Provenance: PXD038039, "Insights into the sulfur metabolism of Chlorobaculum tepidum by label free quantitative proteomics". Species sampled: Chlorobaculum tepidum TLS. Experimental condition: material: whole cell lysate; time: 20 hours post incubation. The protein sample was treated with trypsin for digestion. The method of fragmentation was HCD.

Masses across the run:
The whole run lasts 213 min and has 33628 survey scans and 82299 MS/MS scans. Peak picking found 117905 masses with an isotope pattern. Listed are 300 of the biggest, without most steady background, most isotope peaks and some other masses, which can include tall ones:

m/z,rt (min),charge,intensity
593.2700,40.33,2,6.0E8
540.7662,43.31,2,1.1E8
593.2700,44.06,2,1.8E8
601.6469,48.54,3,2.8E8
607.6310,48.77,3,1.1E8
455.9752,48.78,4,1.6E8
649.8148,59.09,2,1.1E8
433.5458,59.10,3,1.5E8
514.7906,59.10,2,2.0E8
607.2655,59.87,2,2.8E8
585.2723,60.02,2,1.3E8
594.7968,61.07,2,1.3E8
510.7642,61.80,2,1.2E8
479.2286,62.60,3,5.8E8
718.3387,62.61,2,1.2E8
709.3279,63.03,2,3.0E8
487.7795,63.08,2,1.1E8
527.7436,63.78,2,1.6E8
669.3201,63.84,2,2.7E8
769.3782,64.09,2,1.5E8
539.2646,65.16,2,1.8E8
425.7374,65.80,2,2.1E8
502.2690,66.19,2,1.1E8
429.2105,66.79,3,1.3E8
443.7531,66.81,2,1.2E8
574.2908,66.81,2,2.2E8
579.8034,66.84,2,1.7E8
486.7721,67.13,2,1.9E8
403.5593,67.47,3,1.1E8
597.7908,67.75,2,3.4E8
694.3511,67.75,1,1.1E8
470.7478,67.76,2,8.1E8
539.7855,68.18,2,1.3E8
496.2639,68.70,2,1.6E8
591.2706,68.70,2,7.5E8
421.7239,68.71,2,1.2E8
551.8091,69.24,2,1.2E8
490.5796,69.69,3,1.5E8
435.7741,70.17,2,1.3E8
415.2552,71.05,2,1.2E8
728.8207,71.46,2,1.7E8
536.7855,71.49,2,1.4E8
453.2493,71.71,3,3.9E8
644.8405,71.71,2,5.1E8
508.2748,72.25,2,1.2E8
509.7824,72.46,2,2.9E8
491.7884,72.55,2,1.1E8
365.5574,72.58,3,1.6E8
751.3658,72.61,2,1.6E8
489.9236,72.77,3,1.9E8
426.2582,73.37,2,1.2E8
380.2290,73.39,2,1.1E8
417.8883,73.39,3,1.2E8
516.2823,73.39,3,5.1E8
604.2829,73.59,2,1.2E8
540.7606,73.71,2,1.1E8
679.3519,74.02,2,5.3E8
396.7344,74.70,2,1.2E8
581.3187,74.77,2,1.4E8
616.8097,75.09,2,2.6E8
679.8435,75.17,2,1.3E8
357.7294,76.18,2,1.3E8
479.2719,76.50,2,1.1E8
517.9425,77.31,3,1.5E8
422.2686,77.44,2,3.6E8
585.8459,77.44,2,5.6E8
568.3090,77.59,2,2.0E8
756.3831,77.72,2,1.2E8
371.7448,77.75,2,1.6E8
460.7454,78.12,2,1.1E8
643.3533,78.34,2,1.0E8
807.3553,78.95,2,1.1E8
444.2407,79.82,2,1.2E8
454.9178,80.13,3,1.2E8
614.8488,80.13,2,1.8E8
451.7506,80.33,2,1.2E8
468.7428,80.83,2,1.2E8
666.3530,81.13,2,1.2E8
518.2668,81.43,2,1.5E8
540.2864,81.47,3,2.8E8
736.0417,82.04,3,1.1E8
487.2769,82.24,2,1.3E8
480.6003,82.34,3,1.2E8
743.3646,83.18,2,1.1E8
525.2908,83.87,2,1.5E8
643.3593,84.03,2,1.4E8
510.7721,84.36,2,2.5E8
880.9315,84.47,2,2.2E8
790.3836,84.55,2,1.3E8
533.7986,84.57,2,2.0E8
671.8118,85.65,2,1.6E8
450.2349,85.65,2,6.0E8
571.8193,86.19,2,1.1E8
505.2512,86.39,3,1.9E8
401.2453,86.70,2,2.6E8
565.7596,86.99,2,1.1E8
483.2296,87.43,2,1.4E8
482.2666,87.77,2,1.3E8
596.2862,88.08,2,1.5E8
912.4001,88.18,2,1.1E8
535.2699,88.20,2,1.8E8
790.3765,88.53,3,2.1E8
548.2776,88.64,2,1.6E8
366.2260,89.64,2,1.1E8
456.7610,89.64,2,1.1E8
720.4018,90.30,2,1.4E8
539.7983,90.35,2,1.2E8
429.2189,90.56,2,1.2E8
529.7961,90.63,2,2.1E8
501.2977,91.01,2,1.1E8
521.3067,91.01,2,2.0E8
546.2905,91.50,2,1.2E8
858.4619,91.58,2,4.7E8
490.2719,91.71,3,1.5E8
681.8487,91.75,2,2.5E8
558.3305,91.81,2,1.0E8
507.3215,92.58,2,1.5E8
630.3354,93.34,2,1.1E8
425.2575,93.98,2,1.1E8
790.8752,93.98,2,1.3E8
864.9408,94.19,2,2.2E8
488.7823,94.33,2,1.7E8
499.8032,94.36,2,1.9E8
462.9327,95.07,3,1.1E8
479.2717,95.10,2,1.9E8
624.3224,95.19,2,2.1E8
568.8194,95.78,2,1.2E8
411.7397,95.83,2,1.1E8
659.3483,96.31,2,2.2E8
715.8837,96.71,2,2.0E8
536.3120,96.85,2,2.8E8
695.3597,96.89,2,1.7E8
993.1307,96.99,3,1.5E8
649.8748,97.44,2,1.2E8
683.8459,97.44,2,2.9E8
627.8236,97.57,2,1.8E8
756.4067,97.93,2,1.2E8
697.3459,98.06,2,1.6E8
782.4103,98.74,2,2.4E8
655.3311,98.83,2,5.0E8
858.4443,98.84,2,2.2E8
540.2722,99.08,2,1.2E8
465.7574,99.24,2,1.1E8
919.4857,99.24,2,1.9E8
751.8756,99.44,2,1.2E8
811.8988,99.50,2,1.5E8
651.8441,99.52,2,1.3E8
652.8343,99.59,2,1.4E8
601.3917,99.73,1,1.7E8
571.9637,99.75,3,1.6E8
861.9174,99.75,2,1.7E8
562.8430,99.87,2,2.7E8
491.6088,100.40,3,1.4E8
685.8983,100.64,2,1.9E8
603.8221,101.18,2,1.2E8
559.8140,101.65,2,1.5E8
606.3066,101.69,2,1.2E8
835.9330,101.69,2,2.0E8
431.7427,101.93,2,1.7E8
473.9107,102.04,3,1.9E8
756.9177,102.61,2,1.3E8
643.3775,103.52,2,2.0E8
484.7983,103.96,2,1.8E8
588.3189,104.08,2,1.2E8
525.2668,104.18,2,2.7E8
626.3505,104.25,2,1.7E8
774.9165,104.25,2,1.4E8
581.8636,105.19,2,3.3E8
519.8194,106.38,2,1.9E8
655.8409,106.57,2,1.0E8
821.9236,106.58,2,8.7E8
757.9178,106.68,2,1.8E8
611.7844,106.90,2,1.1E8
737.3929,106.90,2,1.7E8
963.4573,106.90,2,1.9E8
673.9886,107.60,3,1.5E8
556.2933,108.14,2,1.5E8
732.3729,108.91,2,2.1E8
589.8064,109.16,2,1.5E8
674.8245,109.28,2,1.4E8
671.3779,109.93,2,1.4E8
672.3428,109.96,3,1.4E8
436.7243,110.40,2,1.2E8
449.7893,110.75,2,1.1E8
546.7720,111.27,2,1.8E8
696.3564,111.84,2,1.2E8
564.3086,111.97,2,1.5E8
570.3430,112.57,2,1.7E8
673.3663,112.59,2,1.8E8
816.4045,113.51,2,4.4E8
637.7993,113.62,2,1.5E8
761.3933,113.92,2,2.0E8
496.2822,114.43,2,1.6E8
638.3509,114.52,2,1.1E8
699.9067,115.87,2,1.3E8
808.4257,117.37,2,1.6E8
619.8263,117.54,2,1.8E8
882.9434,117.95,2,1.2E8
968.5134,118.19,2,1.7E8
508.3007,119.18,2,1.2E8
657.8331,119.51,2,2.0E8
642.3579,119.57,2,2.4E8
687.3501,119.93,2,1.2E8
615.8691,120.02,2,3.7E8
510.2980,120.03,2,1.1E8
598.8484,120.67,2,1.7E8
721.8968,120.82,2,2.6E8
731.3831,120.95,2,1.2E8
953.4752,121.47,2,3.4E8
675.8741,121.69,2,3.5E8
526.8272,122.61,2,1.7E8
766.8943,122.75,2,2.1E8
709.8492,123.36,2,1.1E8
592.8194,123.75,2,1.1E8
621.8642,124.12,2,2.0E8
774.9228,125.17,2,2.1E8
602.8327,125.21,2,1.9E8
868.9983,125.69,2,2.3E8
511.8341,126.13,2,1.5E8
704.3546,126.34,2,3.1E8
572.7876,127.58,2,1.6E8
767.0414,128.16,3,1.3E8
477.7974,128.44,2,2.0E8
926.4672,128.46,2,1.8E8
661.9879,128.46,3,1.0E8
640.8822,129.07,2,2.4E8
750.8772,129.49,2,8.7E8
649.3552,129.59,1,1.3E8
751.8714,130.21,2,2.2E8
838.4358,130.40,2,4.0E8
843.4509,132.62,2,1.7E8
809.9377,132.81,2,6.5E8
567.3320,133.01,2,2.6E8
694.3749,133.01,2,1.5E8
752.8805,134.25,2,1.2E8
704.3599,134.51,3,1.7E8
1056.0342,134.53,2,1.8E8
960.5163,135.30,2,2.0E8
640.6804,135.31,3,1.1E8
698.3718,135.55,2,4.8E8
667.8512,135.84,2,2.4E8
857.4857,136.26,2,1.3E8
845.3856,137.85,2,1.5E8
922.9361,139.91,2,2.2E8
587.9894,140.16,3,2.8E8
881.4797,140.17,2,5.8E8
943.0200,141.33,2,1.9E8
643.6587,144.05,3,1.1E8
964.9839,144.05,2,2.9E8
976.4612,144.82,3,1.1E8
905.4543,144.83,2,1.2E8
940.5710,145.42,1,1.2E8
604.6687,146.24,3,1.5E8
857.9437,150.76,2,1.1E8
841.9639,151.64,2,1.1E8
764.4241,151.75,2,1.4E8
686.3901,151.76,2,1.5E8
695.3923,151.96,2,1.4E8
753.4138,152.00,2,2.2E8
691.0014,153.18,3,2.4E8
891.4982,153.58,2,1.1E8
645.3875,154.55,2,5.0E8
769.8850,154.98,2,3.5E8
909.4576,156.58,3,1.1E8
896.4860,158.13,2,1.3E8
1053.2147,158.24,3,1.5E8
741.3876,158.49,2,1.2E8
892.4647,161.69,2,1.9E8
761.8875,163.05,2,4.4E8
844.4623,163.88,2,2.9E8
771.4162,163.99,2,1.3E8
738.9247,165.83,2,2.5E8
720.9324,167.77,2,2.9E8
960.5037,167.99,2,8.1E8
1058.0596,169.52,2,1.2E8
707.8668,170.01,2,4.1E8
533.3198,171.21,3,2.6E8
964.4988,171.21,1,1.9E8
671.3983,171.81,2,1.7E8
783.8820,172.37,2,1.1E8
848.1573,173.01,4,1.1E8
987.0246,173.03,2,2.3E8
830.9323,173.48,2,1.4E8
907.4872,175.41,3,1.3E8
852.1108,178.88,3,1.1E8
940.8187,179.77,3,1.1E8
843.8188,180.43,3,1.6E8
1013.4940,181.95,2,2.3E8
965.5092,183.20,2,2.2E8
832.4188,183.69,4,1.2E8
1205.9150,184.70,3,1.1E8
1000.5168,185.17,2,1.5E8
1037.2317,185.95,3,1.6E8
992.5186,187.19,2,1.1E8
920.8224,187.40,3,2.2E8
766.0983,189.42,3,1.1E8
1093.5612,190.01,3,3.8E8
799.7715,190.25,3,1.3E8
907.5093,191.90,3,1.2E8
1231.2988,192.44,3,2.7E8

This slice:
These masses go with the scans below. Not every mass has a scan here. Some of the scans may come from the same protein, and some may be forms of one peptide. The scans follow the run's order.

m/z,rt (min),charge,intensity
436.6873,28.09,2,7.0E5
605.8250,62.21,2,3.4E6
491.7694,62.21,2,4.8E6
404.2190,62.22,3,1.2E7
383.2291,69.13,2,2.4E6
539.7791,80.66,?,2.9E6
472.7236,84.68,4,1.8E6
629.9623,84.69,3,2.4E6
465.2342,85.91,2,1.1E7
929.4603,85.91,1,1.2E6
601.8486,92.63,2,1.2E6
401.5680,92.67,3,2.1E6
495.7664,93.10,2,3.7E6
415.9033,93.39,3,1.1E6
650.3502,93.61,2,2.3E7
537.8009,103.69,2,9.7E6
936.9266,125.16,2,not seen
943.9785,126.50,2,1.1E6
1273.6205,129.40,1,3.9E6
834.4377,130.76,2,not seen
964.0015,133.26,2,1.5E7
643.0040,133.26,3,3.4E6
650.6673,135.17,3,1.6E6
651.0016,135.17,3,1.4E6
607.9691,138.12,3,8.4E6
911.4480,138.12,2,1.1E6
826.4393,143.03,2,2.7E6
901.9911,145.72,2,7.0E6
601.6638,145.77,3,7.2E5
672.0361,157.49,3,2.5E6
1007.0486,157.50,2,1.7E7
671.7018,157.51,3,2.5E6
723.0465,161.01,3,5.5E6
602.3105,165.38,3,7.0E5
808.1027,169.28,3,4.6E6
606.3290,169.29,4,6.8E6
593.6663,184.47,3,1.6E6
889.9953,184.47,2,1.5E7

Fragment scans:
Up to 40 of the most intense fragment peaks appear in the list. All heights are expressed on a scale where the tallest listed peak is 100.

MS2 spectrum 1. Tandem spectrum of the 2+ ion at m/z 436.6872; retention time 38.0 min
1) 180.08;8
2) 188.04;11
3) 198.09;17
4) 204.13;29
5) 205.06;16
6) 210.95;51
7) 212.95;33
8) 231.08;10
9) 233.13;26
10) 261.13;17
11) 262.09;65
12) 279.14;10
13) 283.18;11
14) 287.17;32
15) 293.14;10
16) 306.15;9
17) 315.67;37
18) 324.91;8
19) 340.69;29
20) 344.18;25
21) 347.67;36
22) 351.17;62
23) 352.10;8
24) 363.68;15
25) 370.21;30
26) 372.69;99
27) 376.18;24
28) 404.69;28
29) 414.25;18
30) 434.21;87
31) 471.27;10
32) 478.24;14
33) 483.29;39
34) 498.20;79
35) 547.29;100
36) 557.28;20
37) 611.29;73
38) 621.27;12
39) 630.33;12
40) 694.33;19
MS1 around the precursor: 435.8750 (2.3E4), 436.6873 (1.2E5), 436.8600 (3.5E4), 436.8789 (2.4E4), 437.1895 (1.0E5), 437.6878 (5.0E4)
Annotation: none
ID: unidentified

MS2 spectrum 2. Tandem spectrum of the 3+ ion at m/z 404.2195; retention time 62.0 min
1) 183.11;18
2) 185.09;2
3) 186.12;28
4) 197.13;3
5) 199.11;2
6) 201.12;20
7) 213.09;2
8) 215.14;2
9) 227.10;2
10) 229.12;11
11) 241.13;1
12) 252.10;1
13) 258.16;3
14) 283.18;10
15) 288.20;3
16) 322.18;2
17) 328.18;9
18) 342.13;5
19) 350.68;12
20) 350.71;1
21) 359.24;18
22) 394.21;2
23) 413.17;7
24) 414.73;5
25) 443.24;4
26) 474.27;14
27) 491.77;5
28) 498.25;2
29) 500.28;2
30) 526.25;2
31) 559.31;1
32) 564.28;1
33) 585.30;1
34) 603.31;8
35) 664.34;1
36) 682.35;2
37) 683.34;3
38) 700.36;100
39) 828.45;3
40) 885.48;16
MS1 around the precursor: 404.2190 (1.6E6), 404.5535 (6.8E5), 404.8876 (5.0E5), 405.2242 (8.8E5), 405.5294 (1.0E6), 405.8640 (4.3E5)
Annotation:
288.20 y2 +IR
359.24 y3 +A
474.27 y4 +D
603.31 y5 +E
700.36 y6 +P
350.68 y6++
828.45 y7 +K
414.73 y7++
885.48 y8 +G
443.24 y8++
491.77 y9++ +P
328.18 y9+++
229.12 b2 +LD
585.30 y5-H2O
682.35 y6-H2O
683.34 y6-NH3
201.12 a2
185.09 int DP-CO
186.12 int GK
199.11 int PE-CO
213.09 int DP
227.10 int PE
283.18 int PGK
342.13 int PED
413.17 int PEDA
526.25 int PEDAI
ID: LDPGKPEDAIR [0.99]

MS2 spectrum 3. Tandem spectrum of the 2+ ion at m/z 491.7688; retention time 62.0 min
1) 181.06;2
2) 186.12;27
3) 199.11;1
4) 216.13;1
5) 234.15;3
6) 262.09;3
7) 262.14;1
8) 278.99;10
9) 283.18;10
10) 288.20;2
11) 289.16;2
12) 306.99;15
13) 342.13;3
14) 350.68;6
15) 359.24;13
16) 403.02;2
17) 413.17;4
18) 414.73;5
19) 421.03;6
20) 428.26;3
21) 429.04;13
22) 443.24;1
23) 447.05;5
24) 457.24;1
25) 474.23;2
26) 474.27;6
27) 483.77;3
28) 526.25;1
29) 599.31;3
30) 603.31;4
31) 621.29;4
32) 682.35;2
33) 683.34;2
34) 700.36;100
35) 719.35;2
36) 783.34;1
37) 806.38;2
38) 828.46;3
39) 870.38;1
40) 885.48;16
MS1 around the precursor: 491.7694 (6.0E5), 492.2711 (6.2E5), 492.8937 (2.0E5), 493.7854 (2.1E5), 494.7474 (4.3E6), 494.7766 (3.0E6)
Compared with scan 2, this peptide measures about 228.11 Da lighter. The two peak together, so the shorter may have broken off the longer in the ion source. Shared peaks include that scan's y4, y5, y6, y6++, y7, y7++, y8 and y8++.
Annotation:
288.20 y2 +IR
359.24 y3 +A
474.27 y4 +D
603.31 y5 +E
700.36 y6 +P
350.68 y6++
828.46 y7 +K
414.73 y7++
885.48 y8 +G
443.24 y8++
283.18 b3 +PGK
457.24 y4-NH3
682.35 y6-H2O
683.34 y6-NH3
186.12 int GK
342.13 int PED
413.17 int PEDA
526.25 int PEDAI
ID: PGKPEDAIR [0.99]

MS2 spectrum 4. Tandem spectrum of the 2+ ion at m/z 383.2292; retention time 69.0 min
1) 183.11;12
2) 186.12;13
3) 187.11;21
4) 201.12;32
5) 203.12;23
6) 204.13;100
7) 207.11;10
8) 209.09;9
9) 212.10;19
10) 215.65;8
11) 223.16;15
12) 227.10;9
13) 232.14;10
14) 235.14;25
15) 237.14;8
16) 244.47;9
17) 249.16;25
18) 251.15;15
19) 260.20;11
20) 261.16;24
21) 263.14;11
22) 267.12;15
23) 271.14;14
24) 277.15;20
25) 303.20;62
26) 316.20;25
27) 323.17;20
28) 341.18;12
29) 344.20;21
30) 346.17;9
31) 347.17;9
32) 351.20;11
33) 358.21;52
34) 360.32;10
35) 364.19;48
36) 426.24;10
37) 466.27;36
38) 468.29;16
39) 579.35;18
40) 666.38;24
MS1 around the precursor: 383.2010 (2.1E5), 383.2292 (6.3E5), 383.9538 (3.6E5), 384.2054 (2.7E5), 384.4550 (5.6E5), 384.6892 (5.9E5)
Annotation:
204.13 y2 +GK
303.20 y3 +V
466.27 y4 +Y
579.35 y5 +L
666.38 y6 +S
187.11 b2 +VS
186.12 y2-H2O
346.17 int SLY-H2O
364.19 int SLY
ID: VSLYVGK [0.99]

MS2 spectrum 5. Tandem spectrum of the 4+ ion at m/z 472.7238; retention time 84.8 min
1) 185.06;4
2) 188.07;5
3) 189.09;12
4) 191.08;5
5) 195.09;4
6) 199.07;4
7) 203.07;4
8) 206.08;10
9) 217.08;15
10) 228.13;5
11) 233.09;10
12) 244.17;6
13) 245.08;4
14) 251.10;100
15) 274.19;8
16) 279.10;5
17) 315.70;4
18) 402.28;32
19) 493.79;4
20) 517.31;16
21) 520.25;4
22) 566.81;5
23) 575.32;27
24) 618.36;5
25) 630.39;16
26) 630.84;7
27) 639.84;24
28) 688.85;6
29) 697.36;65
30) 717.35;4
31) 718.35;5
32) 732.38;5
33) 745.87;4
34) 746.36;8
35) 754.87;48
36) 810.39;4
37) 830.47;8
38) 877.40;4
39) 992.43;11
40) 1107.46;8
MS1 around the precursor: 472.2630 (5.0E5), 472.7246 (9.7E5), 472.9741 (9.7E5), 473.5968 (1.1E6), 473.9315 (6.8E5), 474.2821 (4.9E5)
Annotation:
274.19 y2 +VR
402.28 y3 +K
517.31 y4 +D
630.39 y5 +L
315.70 y5++
830.47 y7 +AE
493.79 y8++ +R
575.32 y9++ +Y
639.84 y10++ +E
697.36 y11++ +D
754.87 y12++ +D
279.10 b2 +DY
566.81 y9-NH3++
630.84 y10-H2O++
688.85 y11-NH3++
745.87 y12-H2O++
746.36 y12-NH3++
251.10 a2
189.09 int TD-CO
199.07 int TD-H2O
217.08 int TD
245.08 int DE
520.25 int EYRA
ID: DYTDDEYRAELDKVR [0.99]

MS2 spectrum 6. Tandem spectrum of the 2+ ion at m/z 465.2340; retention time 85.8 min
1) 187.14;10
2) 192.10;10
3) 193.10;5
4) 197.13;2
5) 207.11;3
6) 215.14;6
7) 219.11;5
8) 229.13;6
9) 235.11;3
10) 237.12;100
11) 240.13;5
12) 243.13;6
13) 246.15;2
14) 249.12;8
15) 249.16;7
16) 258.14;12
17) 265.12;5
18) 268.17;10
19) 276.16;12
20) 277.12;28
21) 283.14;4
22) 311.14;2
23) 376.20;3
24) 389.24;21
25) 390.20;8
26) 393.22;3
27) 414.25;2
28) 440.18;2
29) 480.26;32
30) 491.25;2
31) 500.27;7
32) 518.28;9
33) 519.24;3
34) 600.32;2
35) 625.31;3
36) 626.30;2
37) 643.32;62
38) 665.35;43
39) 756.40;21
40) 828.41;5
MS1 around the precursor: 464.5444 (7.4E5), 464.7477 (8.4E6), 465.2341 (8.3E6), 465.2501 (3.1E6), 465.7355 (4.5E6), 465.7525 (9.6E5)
Annotation:
276.16 y2 +EK
389.24 y3 +L
518.28 y4 +E
665.35 y5 +F
828.41 y6 +Y
265.12 b2 +TY
258.14 y2-H2O
500.27 y4-H2O
237.12 a2
215.14 int EL-CO
243.13 int EL
249.12 int FE-CO
277.12 int FE
283.14 int YF-CO
311.14 int YF
390.20 int FEL
440.18 int YFE
519.24 int FELE
ID: TYFELEK [0.99]
Probable co-eluting peptide: ATIYSFAR (2+), giving y2 246.15, y3 393.22, y4 480.26, y5 643.32, y6 756.40

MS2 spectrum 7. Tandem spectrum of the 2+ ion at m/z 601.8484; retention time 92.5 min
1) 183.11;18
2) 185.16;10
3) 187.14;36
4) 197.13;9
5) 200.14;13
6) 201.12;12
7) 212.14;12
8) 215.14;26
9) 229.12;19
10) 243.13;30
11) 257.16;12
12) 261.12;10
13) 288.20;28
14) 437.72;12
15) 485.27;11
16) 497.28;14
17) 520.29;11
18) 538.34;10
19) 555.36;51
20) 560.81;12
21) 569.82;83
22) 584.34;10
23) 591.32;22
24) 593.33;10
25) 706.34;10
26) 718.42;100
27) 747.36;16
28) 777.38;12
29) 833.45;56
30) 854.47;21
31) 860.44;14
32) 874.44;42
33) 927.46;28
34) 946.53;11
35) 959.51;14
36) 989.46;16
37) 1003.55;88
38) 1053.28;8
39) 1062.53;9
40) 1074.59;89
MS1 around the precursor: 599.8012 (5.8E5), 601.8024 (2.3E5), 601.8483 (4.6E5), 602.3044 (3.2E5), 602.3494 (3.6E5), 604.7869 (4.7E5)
Annotation:
555.36 y5
718.42 y6 +Y
833.45 y7 +D
946.53 y8 +L
1003.55 y9 +G
1074.59 y10 +A
200.14 b2 +KA
257.16 b3 +G
485.27 b5 +LD
538.34 y5-NH3
183.11 b2-NH3
593.33 precursor-NH3++
201.12 int LD-CO
229.12 int LD
261.12 int YP
ID: KAGLDYPIAVR [0.99]
Probable co-eluting peptide: TLDPADAPTFR (2+), giving b2 215.14, y4 520.29, y5 591.32, y6 706.34, y7 777.38, y8 874.44, y9 989.46

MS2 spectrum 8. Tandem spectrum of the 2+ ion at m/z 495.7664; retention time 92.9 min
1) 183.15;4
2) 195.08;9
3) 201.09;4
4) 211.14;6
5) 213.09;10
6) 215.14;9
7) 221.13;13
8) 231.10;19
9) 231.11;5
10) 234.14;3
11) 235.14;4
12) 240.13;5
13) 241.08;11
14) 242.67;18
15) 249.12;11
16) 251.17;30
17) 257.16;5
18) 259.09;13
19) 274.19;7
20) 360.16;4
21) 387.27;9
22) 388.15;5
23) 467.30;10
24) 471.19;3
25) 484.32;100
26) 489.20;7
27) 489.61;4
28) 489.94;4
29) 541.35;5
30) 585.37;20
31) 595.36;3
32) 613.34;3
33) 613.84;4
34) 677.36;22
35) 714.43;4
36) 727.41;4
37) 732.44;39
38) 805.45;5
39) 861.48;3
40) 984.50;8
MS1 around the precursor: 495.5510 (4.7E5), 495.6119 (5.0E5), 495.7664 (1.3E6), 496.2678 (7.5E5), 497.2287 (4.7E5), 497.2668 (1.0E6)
Annotation:
274.19 y2 +VR
387.27 y3 +L
484.32 y4 +P
242.67 y4++
585.37 y5 +T
732.44 y6 +F
861.48 y7 +E
259.09 b2 +EE
257.16 y2-NH3
467.30 y4-NH3
714.43 y6-H2O
241.08 b2-H2O
388.15 b3-H2O
489.20 b4-H2O
231.10 a2
183.15 int PL-CO
211.14 int PL
221.13 int FT-CO
231.11 int FT-H2O
249.12 int FT
ID: EEFTPLVR [0.99]

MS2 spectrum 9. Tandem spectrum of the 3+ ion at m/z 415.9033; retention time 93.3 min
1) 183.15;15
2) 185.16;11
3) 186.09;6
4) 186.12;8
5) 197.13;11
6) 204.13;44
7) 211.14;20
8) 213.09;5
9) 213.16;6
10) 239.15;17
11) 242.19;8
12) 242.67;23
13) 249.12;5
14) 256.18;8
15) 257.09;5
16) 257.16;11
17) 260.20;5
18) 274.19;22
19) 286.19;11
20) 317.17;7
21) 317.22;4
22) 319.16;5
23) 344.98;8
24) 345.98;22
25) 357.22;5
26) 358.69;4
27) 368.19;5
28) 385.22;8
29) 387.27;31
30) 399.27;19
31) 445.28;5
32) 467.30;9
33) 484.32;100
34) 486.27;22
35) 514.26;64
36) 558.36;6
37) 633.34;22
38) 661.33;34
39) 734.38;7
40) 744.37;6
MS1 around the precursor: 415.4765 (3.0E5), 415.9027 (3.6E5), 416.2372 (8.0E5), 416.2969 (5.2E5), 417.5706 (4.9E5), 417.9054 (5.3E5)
Relative to scan 8, this peptide measures about 255.17 Da heavier. Recurring here: that scan's y2, y3, y4 and y4++. Shifted by that mass: scan 8's b2 to 514.26 (b4 here).
Annotation:
274.19 y2 +VR
387.27 y3 +L
484.32 y4 +P
242.67 y4++
256.18 b2 +VR
385.22 b3 +E
514.26 b4 +E
661.33 b5 +F
257.16 y2-NH3
467.30 y4-NH3
239.15 b2-NH3
368.19 b3-NH3
249.12 b4-NH3++
744.37 b6-H2O
357.22 a3
486.27 a4
633.34 a5
183.15 int PL-CO
185.16 int LV-CO
211.14 int PL
213.16 int LV
ID: VREEFTPLVR [0.99]

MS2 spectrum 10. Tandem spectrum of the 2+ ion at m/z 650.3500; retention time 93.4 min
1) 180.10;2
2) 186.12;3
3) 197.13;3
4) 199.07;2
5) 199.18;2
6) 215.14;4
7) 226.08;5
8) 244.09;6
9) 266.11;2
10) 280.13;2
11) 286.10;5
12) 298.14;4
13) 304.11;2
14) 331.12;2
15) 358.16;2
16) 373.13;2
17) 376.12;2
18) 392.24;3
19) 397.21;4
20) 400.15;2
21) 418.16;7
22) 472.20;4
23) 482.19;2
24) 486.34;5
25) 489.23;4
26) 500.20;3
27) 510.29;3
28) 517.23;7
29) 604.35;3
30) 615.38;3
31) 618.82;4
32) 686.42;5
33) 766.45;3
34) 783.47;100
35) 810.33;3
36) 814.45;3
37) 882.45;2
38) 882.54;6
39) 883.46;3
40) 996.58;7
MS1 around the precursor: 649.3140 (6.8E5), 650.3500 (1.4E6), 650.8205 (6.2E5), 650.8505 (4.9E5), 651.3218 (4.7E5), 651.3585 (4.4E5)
Annotation:
486.34 y4
615.38 y5 +E
686.42 y6 +A
783.47 y7 +P
392.24 y7++
882.54 y8 +V
996.58 y9 +N
304.11 b3 +SSE
418.16 b4 +N
517.23 b5 +V
766.45 y7-NH3
286.10 b3-H2O
400.15 b4-H2O
500.20 b5-NH3
489.23 a5
197.13 int VP
226.08 int EN-H2O
244.09 int EN
280.13 int PAE-H2O
298.14 int PAE
331.12 int SEN
397.21 int VPAE
510.29 int PAEVL
ID: SSENVPAEVLVR [0.99]

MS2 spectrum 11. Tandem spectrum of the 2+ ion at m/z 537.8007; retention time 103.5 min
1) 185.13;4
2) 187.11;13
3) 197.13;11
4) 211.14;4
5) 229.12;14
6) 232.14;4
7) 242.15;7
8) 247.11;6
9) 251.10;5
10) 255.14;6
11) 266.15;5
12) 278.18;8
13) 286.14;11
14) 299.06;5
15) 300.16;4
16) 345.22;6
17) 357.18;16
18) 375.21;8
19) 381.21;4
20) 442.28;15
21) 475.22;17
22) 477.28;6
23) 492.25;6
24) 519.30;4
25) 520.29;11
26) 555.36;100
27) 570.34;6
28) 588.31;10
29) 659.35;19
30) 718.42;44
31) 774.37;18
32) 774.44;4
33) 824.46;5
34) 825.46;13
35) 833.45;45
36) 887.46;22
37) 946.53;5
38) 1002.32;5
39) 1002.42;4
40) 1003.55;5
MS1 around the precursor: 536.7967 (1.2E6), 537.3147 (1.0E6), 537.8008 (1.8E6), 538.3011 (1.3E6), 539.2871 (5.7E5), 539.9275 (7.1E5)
Compared with scan 7, the neutral mass is about 128.10 Da lighter. Recurring here: that scan's y5, y6, y7, y8 and y9. Moved by the same mass: that scan's b5 to 357.18 (b4 here).
Annotation:
345.22 y3 +AVR
555.36 y5 +PI
278.18 y5++
718.42 y6 +Y
833.45 y7 +D
946.53 y8 +L
1003.55 y9 +G
242.15 b3 +AGL
357.18 b4 +D
185.13 int IA
211.14 int PI
229.12 int LD
286.14 int GLD
ID: AGLDYPIAVR [0.99]
Probable co-eluting peptide: SVLDALENGR (2+), giving b2 187.11, y2 232.14, y4 475.22, y5 588.31, y6 659.35, y7 774.37, y8 887.46

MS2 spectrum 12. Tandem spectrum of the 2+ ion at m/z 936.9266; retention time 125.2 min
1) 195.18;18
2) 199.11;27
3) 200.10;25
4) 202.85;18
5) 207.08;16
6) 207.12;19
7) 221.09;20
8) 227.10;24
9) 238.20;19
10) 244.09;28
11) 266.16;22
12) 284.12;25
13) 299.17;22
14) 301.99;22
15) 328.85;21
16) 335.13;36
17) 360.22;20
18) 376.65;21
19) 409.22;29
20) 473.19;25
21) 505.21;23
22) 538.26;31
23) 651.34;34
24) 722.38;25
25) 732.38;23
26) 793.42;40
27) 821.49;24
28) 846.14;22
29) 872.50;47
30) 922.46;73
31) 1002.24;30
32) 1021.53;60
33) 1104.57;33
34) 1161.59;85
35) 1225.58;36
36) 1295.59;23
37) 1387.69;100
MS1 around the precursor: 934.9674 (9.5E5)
Annotation:
409.22 y3 +FSR
538.26 y4 +E
651.34 y5 +L
722.38 y6 +A
793.42 y7 +A
922.46 y8 +E
1021.53 y9 +V
1225.58 y11 +GM[+15.9949]
221.09 b2 +YG
335.13 b3 +N
1104.57 y10-CH4SO
1161.59 y11-CH4SO
1387.69 y13-CH4SO
284.12 int PEG
ID: YGNSPEGM[+15.9949]VEAALEFSR [0.99]

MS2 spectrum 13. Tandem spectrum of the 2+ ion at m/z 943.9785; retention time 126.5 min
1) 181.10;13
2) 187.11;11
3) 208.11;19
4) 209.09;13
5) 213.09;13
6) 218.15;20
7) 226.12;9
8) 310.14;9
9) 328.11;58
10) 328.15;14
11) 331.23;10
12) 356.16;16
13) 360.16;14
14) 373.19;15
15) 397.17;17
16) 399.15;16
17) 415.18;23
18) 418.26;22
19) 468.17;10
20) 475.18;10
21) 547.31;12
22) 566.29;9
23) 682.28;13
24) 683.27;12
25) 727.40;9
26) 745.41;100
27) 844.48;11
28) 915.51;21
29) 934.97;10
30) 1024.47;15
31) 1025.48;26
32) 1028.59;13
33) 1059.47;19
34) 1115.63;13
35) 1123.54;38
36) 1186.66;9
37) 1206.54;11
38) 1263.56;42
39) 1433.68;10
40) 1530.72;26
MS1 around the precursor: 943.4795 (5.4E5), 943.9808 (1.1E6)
Annotation:
218.15 y2 +AK
331.23 y3 +L
418.26 y4 +S
547.31 y5 +E
745.41 y7 +PT
844.48 y8 +V
915.51 y9 +A
1028.59 y10 +I
1115.63 y11 +S
1186.66 y12 +A
226.12 b2 +QP
373.19 b3 +F
727.40 y7-H2O
208.11 b2-H2O
209.09 b2-NH3
356.16 b3-NH3
682.28 b6-H2O
683.27 b6-NH3
1024.47 b10-H2O
1123.54 b11-H2O
934.97 precursor-NH3++
213.09 int PD
310.14 int PTE-H2O
328.11 int PDD
328.15 int PTE
360.16 int FPD
399.15 int PDDA
415.18 int PTES
475.18 int FPDD
1025.48 b10-H2O M+1
ID: QPFPDDASIAVPTESLAK at M+1 [0.90]
Probable co-eluting peptide: VAVSPGIGFGTYGDEYVR (2+), giving y4 566.29, y9 1059.47, y10 1206.54, y11 1263.56, y14 1530.72

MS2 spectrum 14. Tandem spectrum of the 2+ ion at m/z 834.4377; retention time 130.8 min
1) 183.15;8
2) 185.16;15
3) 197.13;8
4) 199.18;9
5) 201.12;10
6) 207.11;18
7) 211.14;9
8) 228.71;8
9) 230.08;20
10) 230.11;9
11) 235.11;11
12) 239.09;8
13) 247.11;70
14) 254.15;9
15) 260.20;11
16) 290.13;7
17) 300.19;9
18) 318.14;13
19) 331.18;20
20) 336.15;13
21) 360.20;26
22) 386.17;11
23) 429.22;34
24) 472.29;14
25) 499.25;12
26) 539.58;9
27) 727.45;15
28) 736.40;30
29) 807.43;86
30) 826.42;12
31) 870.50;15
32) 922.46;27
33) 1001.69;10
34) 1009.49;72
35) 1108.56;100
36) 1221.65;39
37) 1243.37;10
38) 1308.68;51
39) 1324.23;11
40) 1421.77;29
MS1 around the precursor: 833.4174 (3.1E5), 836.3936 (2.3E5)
Annotation:
736.40 y6
807.43 y7 +A
922.46 y8 +D
1009.49 y9 +S
1108.56 y10 +V
1221.65 y11 +I
1308.68 y12 +S
1421.77 y13 +L
247.11 b2 +VM[+15.9949]
360.20 b3 +L
429.22 b4-H2O
183.15 int PL-CO
201.12 int LS
211.14 int PL
300.19 int SIV
ID: VM[+15.9949]LSIVSDAPLYSTR [0.99]

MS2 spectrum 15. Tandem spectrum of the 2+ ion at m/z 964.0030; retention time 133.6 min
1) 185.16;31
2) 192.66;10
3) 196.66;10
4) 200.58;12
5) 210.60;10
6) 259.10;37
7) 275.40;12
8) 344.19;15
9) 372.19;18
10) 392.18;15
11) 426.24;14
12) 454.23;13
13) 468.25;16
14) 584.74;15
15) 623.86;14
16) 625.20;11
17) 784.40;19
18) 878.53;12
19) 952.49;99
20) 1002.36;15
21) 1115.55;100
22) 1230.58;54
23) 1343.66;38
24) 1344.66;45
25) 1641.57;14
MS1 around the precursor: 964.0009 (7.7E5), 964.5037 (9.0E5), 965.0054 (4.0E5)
Annotation:
784.40 y6
952.49 y8 +PA
1115.55 y9 +Y
1230.58 y10 +D
1343.66 y11 +I
454.23 b5-NH3
185.16 a2
259.10 int SGN
372.19 int SGNI
392.18 int IDY
1344.66 y11 M+1
ID: LVSGNIIDYPAPVYSYR [0.90]

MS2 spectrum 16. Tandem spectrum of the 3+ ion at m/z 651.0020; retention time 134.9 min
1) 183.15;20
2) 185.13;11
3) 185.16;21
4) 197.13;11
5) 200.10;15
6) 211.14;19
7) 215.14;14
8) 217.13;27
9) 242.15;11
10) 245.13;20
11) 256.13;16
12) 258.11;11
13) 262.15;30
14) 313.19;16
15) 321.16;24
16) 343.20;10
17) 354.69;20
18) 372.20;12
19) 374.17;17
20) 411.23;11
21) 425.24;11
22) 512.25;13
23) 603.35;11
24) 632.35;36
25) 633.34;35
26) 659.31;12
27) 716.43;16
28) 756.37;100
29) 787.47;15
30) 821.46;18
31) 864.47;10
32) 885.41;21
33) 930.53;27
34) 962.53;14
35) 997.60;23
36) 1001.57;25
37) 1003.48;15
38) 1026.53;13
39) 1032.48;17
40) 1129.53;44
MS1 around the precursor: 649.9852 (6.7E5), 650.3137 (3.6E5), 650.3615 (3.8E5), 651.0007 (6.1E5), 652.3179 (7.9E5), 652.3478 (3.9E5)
Annotation:
262.15 y2 +SR
512.25 y4 +SY
659.31 y5 +F
756.37 y6 +P
885.41 y7 +E
1032.48 y8 +F
1129.53 y9 +P
354.69 b7++
821.46 b8 +L
411.23 b8++
321.16 y5-H2O++
183.15 int LP-CO
211.14 int LP
217.13 int PF-CO
242.15 int QL
245.13 int PF
374.17 int PFE
ID: KSAGHVQLPFEPFSYSR at M+1 [0.99]

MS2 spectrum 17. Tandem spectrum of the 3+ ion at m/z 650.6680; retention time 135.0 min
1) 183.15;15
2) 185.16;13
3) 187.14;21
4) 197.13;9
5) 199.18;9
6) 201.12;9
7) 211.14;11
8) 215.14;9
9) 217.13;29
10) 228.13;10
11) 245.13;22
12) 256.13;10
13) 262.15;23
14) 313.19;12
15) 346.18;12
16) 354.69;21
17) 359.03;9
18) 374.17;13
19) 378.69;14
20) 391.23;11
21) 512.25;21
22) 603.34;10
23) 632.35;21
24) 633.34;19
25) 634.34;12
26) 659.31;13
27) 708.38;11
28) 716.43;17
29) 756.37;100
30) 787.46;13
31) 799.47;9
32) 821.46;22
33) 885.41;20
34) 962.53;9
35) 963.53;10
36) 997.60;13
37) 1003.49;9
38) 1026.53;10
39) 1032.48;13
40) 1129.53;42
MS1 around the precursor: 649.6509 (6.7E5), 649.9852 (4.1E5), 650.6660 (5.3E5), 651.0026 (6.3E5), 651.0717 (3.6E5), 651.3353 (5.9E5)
Annotation:
262.15 y2 +SR
512.25 y4 +SY
659.31 y5 +F
756.37 y6 +P
378.69 y6++
885.41 y7 +E
1032.48 y8 +F
1129.53 y9 +P
708.38 b7
354.69 b7++
821.46 b8 +L
346.18 b7-NH3++
183.15 int LP-CO
211.14 int LP
217.13 int PF-CO
228.13 int VQ
245.13 int PF
374.17 int PFE
ID: KSAGHVQLPFEPFSYSR [0.99]

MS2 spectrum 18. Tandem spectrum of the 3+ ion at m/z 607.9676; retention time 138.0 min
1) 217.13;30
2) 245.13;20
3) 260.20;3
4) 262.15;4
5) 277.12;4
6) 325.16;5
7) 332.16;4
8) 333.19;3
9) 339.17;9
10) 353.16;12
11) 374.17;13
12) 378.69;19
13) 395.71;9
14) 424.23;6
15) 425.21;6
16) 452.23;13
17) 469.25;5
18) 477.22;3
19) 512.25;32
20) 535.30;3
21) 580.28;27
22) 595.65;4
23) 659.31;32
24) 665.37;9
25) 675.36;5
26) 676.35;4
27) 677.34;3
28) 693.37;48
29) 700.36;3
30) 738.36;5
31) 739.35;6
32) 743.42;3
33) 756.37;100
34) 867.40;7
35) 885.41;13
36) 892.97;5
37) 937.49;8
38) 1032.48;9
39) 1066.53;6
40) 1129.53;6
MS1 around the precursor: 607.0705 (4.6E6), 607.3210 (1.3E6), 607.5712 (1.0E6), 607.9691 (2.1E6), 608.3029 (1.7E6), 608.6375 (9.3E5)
Compared with scan 17, the neutral mass is about 128.10 Da lighter. Shared peaks include that scan's y2, y4, y5, y6, y6++, y7, y8 and y9. Moved by the same mass: scan 17's b7 to 580.28 (b6 here), b8 to 693.37 (b7 here).
Annotation:
262.15 y2 +SR
425.21 y3 +Y
512.25 y4 +S
659.31 y5 +F
756.37 y6 +P
378.69 y6++
885.41 y7 +E
1032.48 y8 +F
1129.53 y9 +P
353.16 b4
452.23 b5 +V
580.28 b6 +Q
693.37 b7 +L
395.71 b8++ +P
937.49 b9 +F
469.25 b9++
1066.53 b10 +E
738.36 y6-H2O
867.40 y7-H2O
675.36 b7-H2O
676.35 b7-NH3
325.16 a4
424.23 a5
665.37 a7
217.13 int PF-CO
245.13 int PF
277.12 int FE
332.16 int PFS
374.17 int PFE
ID: SAGHVQLPFEPFSYSR [0.99]

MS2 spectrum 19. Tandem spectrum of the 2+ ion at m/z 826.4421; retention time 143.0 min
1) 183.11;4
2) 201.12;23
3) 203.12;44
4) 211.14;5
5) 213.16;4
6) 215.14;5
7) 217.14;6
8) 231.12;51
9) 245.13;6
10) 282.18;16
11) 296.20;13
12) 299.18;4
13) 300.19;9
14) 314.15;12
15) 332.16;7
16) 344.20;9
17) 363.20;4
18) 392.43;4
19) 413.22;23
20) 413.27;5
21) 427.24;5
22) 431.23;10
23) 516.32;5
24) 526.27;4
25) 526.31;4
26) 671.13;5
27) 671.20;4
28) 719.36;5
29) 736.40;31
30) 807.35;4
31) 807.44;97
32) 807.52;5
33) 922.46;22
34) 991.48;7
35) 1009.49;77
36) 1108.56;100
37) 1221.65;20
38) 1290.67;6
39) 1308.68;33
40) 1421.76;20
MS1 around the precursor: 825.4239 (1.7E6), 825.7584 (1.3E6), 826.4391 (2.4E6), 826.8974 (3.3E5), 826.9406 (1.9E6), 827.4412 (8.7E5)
Against scan 14, this peptide measures about 15.99 Da lighter. Recurring here: scan 14's y6, y7, y8, y9, y10, y11, y12 and y13. Moved by the same mass: scan 14's b2 to 231.12, b3 to 344.20.
Annotation:
363.20 y3 +STR
526.27 y4 +Y
736.40 y6 +PL
807.44 y7 +A
922.46 y8 +D
1009.49 y9 +S
1108.56 y10 +V
1221.65 y11 +I
1308.68 y12 +S
1421.76 y13 +L
231.12 b2 +VM
344.20 b3 +L
431.23 b4 +S
991.48 y9-H2O
1290.67 y12-H2O
413.22 b4-H2O
526.31 b5-H2O
203.12 a2
183.11 int LS-H2O
201.12 int LS
211.14 int PL
213.16 int IV
217.14 int ML-CO
245.13 int ML
282.18 int APL
300.19 int SIV
314.15 int MLS-H2O
332.16 int MLS
413.27 int LSIV
ID: VMLSIVSDAPLYSTR [0.99]

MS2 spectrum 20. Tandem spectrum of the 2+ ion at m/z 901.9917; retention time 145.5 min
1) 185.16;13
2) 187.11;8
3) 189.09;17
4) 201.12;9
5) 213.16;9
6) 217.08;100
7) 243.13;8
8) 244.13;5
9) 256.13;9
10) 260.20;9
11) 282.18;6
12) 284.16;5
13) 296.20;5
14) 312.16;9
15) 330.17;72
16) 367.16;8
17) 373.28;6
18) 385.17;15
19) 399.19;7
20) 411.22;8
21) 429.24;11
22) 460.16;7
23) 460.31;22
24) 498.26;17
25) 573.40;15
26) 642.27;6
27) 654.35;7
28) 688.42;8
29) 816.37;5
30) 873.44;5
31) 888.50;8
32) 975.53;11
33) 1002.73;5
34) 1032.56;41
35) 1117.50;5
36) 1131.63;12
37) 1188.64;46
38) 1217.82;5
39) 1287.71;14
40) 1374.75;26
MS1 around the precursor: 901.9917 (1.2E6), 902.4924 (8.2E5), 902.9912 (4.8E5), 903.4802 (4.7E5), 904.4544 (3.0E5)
Annotation:
260.20 y2 +LK
373.28 y3 +L
460.31 y4 +S
573.40 y5 +I
688.42 y6 +D
888.50 y8 +AE
975.53 y9 +S
1032.56 y10 +G
1131.63 y11 +V
1188.64 y12 +G
1287.71 y13 +V
1374.75 y14 +S
217.08 b2 +SE
330.17 b3 +L
429.24 b4 +V
312.16 b3-H2O
411.22 b4-H2O
498.26 b5-H2O
654.35 b7-H2O
189.09 a2
185.16 int LV-CO
187.11 int VS
201.12 int IS
213.16 int LV
243.13 int EL
244.13 int SVG
ID: SELVSVGVGSAEDISLLK [0.99]

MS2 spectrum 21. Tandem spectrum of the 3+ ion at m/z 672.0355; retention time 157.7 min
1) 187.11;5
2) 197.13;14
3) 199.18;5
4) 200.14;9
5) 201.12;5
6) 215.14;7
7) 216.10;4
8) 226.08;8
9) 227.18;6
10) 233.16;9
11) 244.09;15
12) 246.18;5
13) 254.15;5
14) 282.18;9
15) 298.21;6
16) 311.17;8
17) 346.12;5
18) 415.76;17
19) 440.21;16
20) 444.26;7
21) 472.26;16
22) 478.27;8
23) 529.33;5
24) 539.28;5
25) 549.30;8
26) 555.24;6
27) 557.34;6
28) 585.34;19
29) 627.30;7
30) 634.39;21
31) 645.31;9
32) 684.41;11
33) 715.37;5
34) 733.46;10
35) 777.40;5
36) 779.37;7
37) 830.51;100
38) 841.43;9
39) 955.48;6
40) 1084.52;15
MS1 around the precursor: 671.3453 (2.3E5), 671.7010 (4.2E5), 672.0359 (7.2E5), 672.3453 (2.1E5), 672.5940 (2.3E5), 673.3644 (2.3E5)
Annotation:
246.18 y2 +VK
634.39 y6
733.46 y7 +V
830.51 y8 +P
415.76 y8++
187.11 b2 +VS
645.31 b6
841.43 b8 +PV
955.48 b9 +N
1084.52 b10 +E
282.18 b3-H2O
627.30 b6-H2O
197.13 int PV
201.12 int SL
215.14 int LT
216.10 int NE-CO
226.08 int NE-H2O
244.09 int NE
254.15 int PVG
311.17 int PVN
346.12 int TED
440.21 int PVNE
472.26 int PVGFA
539.28 int PVNEV
585.34 int PVGFAI
ID: VSLTEDPVNEVPVGFAIVK at M+1 [0.99]

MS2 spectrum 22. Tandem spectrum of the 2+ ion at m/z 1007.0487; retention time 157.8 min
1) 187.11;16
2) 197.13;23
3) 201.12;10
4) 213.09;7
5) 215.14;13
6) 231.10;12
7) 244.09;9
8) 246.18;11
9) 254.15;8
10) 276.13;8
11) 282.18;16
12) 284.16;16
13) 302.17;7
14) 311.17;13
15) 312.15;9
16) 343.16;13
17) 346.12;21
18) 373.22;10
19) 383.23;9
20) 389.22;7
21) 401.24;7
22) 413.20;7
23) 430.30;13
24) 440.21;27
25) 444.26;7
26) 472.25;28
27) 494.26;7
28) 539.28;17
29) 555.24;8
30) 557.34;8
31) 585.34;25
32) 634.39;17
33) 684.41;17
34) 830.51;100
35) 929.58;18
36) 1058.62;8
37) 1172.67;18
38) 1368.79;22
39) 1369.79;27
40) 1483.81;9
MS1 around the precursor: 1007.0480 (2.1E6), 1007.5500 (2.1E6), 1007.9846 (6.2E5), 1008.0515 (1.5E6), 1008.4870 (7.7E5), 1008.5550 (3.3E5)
Annotation:
246.18 y2 +VK
430.30 y4 +AI
634.39 y6 +GF
830.51 y8 +PV
929.58 y9 +V
1058.62 y10 +E
1172.67 y11 +N
1368.79 y13 +PV
1483.81 y14 +D
187.11 b2 +VS
401.24 b4 +LT
282.18 b3-H2O
383.23 b4-H2O
197.13 int PV
201.12 int SL
213.09 int DP
215.14 int LT
231.10 int TE
244.09 int NE
254.15 int PVG
276.13 int GFA
284.16 int SLT-H2O
302.17 int SLT
311.17 int PVN
312.15 int DPV
343.16 int VNE
346.12 int TED
389.22 int GFAI
440.21 int PVNE
472.25 int PVGFA
539.28 int PVNEV
585.34 int PVGFAI
1369.79 y13 M+1
ID: VSLTEDPVNEVPVGFAIVK [0.99]

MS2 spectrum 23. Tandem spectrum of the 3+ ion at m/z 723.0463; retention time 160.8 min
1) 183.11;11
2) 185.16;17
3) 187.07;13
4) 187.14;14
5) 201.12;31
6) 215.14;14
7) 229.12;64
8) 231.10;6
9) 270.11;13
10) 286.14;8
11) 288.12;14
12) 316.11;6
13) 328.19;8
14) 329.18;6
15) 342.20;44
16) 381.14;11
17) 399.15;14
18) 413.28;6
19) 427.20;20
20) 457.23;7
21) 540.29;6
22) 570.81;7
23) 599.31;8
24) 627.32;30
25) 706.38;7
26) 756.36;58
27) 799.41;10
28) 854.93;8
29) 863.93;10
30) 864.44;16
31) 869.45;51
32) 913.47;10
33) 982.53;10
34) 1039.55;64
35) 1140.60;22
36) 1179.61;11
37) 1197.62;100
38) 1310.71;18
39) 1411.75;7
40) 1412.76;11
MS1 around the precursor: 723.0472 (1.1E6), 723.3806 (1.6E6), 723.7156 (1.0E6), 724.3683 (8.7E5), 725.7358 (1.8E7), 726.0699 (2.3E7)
Annotation:
427.20 y3 +HDR
540.29 y4 +L
627.32 y5 +S
869.45 y7 +IE
982.53 y8 +L
1039.55 y9 +G
1140.60 y10 +T
570.81 y10++
1197.62 y11 +G
599.31 y11++
1310.71 y12 +L
706.38 y13++ +T
799.41 y15++ +GE
863.93 y16++ +E
913.47 y17++ +V
229.12 b2 +LD
342.20 b3 +I
1179.61 y11-H2O
854.93 y16-H2O++
201.12 a2
187.07 int EG
187.14 int TL-CO
215.14 int TL
231.10 int ET
270.11 int GET-H2O
286.14 int VEG
288.12 int GET
316.11 int EGE
328.19 int DIV
329.18 int LGTG
457.23 int DIVE
864.44 y16++ M+1
ID: LDIVEGETLGTGLIESLHDR [0.99]

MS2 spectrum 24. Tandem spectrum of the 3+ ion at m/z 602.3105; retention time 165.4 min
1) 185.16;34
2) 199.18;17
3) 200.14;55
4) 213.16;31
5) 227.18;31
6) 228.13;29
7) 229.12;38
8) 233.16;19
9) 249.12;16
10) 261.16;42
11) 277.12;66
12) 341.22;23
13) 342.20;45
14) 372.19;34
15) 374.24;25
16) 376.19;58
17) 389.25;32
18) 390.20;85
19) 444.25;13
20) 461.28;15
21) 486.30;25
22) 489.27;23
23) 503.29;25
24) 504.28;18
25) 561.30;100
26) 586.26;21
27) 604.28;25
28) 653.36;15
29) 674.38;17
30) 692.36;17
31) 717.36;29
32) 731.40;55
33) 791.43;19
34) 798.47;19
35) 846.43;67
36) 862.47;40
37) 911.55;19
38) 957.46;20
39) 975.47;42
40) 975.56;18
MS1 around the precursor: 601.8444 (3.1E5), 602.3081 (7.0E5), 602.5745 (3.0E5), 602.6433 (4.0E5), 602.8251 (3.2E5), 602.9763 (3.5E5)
Annotation:
389.25 y3 +TIR
504.28 y4 +D
561.30 y5 +G
674.38 y6 +L
731.40 y7 +G
846.43 y8 +D
975.47 y9 +E
604.28 b7
717.36 b8 +L
957.46 y9-H2O
586.26 b7-H2O
653.36 b8-CH4SO
228.13 int GIG
ID: SAM[+15.9949]GIGALLEDGLGDTIR [0.99]

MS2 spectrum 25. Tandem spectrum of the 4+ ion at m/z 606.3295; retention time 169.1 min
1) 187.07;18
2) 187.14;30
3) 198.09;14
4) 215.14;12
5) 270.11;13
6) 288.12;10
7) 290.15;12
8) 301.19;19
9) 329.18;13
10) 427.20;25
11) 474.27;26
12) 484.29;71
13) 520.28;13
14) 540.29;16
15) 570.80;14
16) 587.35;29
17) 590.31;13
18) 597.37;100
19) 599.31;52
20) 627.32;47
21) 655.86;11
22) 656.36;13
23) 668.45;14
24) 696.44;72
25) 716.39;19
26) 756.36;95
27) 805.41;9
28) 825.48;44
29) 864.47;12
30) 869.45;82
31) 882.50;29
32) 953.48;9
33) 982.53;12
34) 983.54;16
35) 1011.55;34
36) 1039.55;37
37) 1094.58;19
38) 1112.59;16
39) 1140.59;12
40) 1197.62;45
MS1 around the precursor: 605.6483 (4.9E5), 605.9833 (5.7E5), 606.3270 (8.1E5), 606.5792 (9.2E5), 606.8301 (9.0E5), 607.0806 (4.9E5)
Compared with scan 23, this peptide measures about 255.17 Da heavier. Recurring here: scan 23's y5, y7, y8, y9, y10, y10++, y11 and y11++. Shifted by that mass: scan 23's b2 to 484.29 (b4 here), b3 to 597.37 (b5 here).
Annotation:
290.15 y2 +DR
427.20 y3 +H
540.29 y4 +L
627.32 y5 +S
756.36 y6 +E
869.45 y7 +I
982.53 y8 +L
1039.55 y9 +G
520.28 y9++
1140.59 y10 +T
570.80 y10++
1197.62 y11 +G
599.31 y11++
655.86 y12++ +L
484.29 b4
597.37 b5 +I
696.44 b6 +V
825.48 b7 +E
882.50 b8 +G
1011.55 b9 +E
1112.59 b10 +T
590.31 y11-H2O++
1094.58 b10-H2O
668.45 a6
983.54 a9
187.07 int EG
187.14 int TL-CO
215.14 int TL
270.11 int GET-H2O
288.12 int GET
329.18 int LGTG
656.36 y12++ M+1
ID: VRLDIVEGETLGTGLIESLHDR [0.99]
Probable co-eluting peptide: VSKLDFDFFELEVAR (3+), giving y4 474.27, y5 587.35, y6 716.39, b7 805.41

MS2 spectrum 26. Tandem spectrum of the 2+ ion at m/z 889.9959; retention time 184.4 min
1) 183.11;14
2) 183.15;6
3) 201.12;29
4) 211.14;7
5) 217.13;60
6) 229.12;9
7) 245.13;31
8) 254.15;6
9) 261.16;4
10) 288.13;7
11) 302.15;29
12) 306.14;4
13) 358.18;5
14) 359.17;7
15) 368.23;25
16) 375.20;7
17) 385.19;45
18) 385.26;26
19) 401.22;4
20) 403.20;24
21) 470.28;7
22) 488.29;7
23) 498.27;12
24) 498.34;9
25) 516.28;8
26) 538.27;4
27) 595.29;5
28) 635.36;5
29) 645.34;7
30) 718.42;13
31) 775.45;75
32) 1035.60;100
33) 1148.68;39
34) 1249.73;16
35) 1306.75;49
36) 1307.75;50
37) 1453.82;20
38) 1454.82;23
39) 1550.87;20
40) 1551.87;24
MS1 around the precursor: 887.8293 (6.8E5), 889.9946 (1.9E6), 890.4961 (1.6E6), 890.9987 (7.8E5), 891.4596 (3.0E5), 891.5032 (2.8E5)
Annotation:
385.26 y3 +PIR
498.34 y4 +L
718.42 y6 +GY
775.45 y7 +G
1035.60 y9 +FL
1148.68 y10 +I
1249.73 y11 +T
1306.75 y12 +G
1453.82 y13 +F
1550.87 y14 +P
229.12 b2 +EV
368.23 y3-NH3
201.12 a2
183.15 int LP-CO
211.14 int LP
217.13 int PF-CO
245.13 int PF
261.16 int IF
288.13 int FGT-H2O
302.15 int PFG
306.14 int FGT
375.20 int FLGG
401.22 int VPFG
403.20 int PFGT
516.28 int PFGTI
1307.75 y12 M+1
1454.82 y13 M+1
1551.87 y14 M+1
ID: EVPFGTIFLGGYLPIR [0.99]

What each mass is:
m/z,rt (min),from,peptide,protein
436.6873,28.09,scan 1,unassigned,-
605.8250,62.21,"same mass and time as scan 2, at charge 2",LDPGKPEDAIR,ispG
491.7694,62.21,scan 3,PGKPEDAIR,ispG
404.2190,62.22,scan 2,LDPGKPEDAIR,ispG
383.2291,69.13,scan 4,VSLYVGK,ispG
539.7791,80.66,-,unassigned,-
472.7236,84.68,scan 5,DYTDDEYRAELDKVR,ispG
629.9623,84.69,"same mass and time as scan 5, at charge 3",DYTDDEYRAELDKVR,ispG
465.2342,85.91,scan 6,TYFELEK,ispG
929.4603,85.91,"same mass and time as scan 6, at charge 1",TYFELEK,ispG
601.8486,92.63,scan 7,KAGLDYPIAVR,ispG
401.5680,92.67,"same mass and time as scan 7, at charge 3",KAGLDYPIAVR,ispG
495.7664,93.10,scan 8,EEFTPLVR,ispG
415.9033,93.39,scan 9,VREEFTPLVR,ispG
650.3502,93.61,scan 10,SSENVPAEVLVR,ispG
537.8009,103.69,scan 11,AGLDYPIAVR,ispG
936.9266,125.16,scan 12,YGNSPEGM[+15.9949]VEAALEFSR,ispG
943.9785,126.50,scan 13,QPFPDDASIAVPTESLAK at M+1,Uncharacterized protein (Q8KCR7)
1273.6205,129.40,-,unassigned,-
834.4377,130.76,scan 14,VM[+15.9949]LSIVSDAPLYSTR,ispG
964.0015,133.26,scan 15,LVSGNIIDYPAPVYSYR,ispG
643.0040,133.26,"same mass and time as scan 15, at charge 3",LVSGNIIDYPAPVYSYR,ispG
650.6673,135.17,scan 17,KSAGHVQLPFEPFSYSR,ispG
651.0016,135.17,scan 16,KSAGHVQLPFEPFSYSR at M+1,ispG
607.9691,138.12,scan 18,SAGHVQLPFEPFSYSR,ispG
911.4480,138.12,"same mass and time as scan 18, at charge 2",SAGHVQLPFEPFSYSR,ispG
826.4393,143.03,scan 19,VMLSIVSDAPLYSTR,ispG
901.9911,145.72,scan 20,SELVSVGVGSAEDISLLK,ispG
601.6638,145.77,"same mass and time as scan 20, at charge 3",SELVSVGVGSAEDISLLK,ispG
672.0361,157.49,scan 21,VSLTEDPVNEVPVGFAIVK at M+1,ispG
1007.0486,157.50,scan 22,VSLTEDPVNEVPVGFAIVK,ispG
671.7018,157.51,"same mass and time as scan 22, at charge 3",VSLTEDPVNEVPVGFAIVK,ispG
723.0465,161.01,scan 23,LDIVEGETLGTGLIESLHDR,ispG
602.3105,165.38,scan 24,SAM[+15.9949]GIGALLEDGLGDTIR,ispG
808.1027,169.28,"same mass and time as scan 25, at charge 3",VRLDIVEGETLGTGLIESLHDR,ispG
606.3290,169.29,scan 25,VRLDIVEGETLGTGLIESLHDR,ispG
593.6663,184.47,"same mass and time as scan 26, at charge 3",EVPFGTIFLGGYLPIR,ispG
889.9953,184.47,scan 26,EVPFGTIFLGGYLPIR,ispG

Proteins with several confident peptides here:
- Scans 2, 3, 4, 5, 6, 7, 8, 9, 10, 11, 12, 14, 15, 16, 17, 18, 19, 20, 21, 22, 23, 24, 25 and 26: 21 peptides of 4-hydroxy-3-methylbut-2-en-1-yl diphosphate synthase (flavodoxin) (ispG, Q8KG23). These scans cover residues 58-74, 80-95, 192-214, 240-256, 316-352, 378-394, 437-465, 498-519, 532-543, 556-570, 578-588, 659-665 and 710-716 of its 746 residues.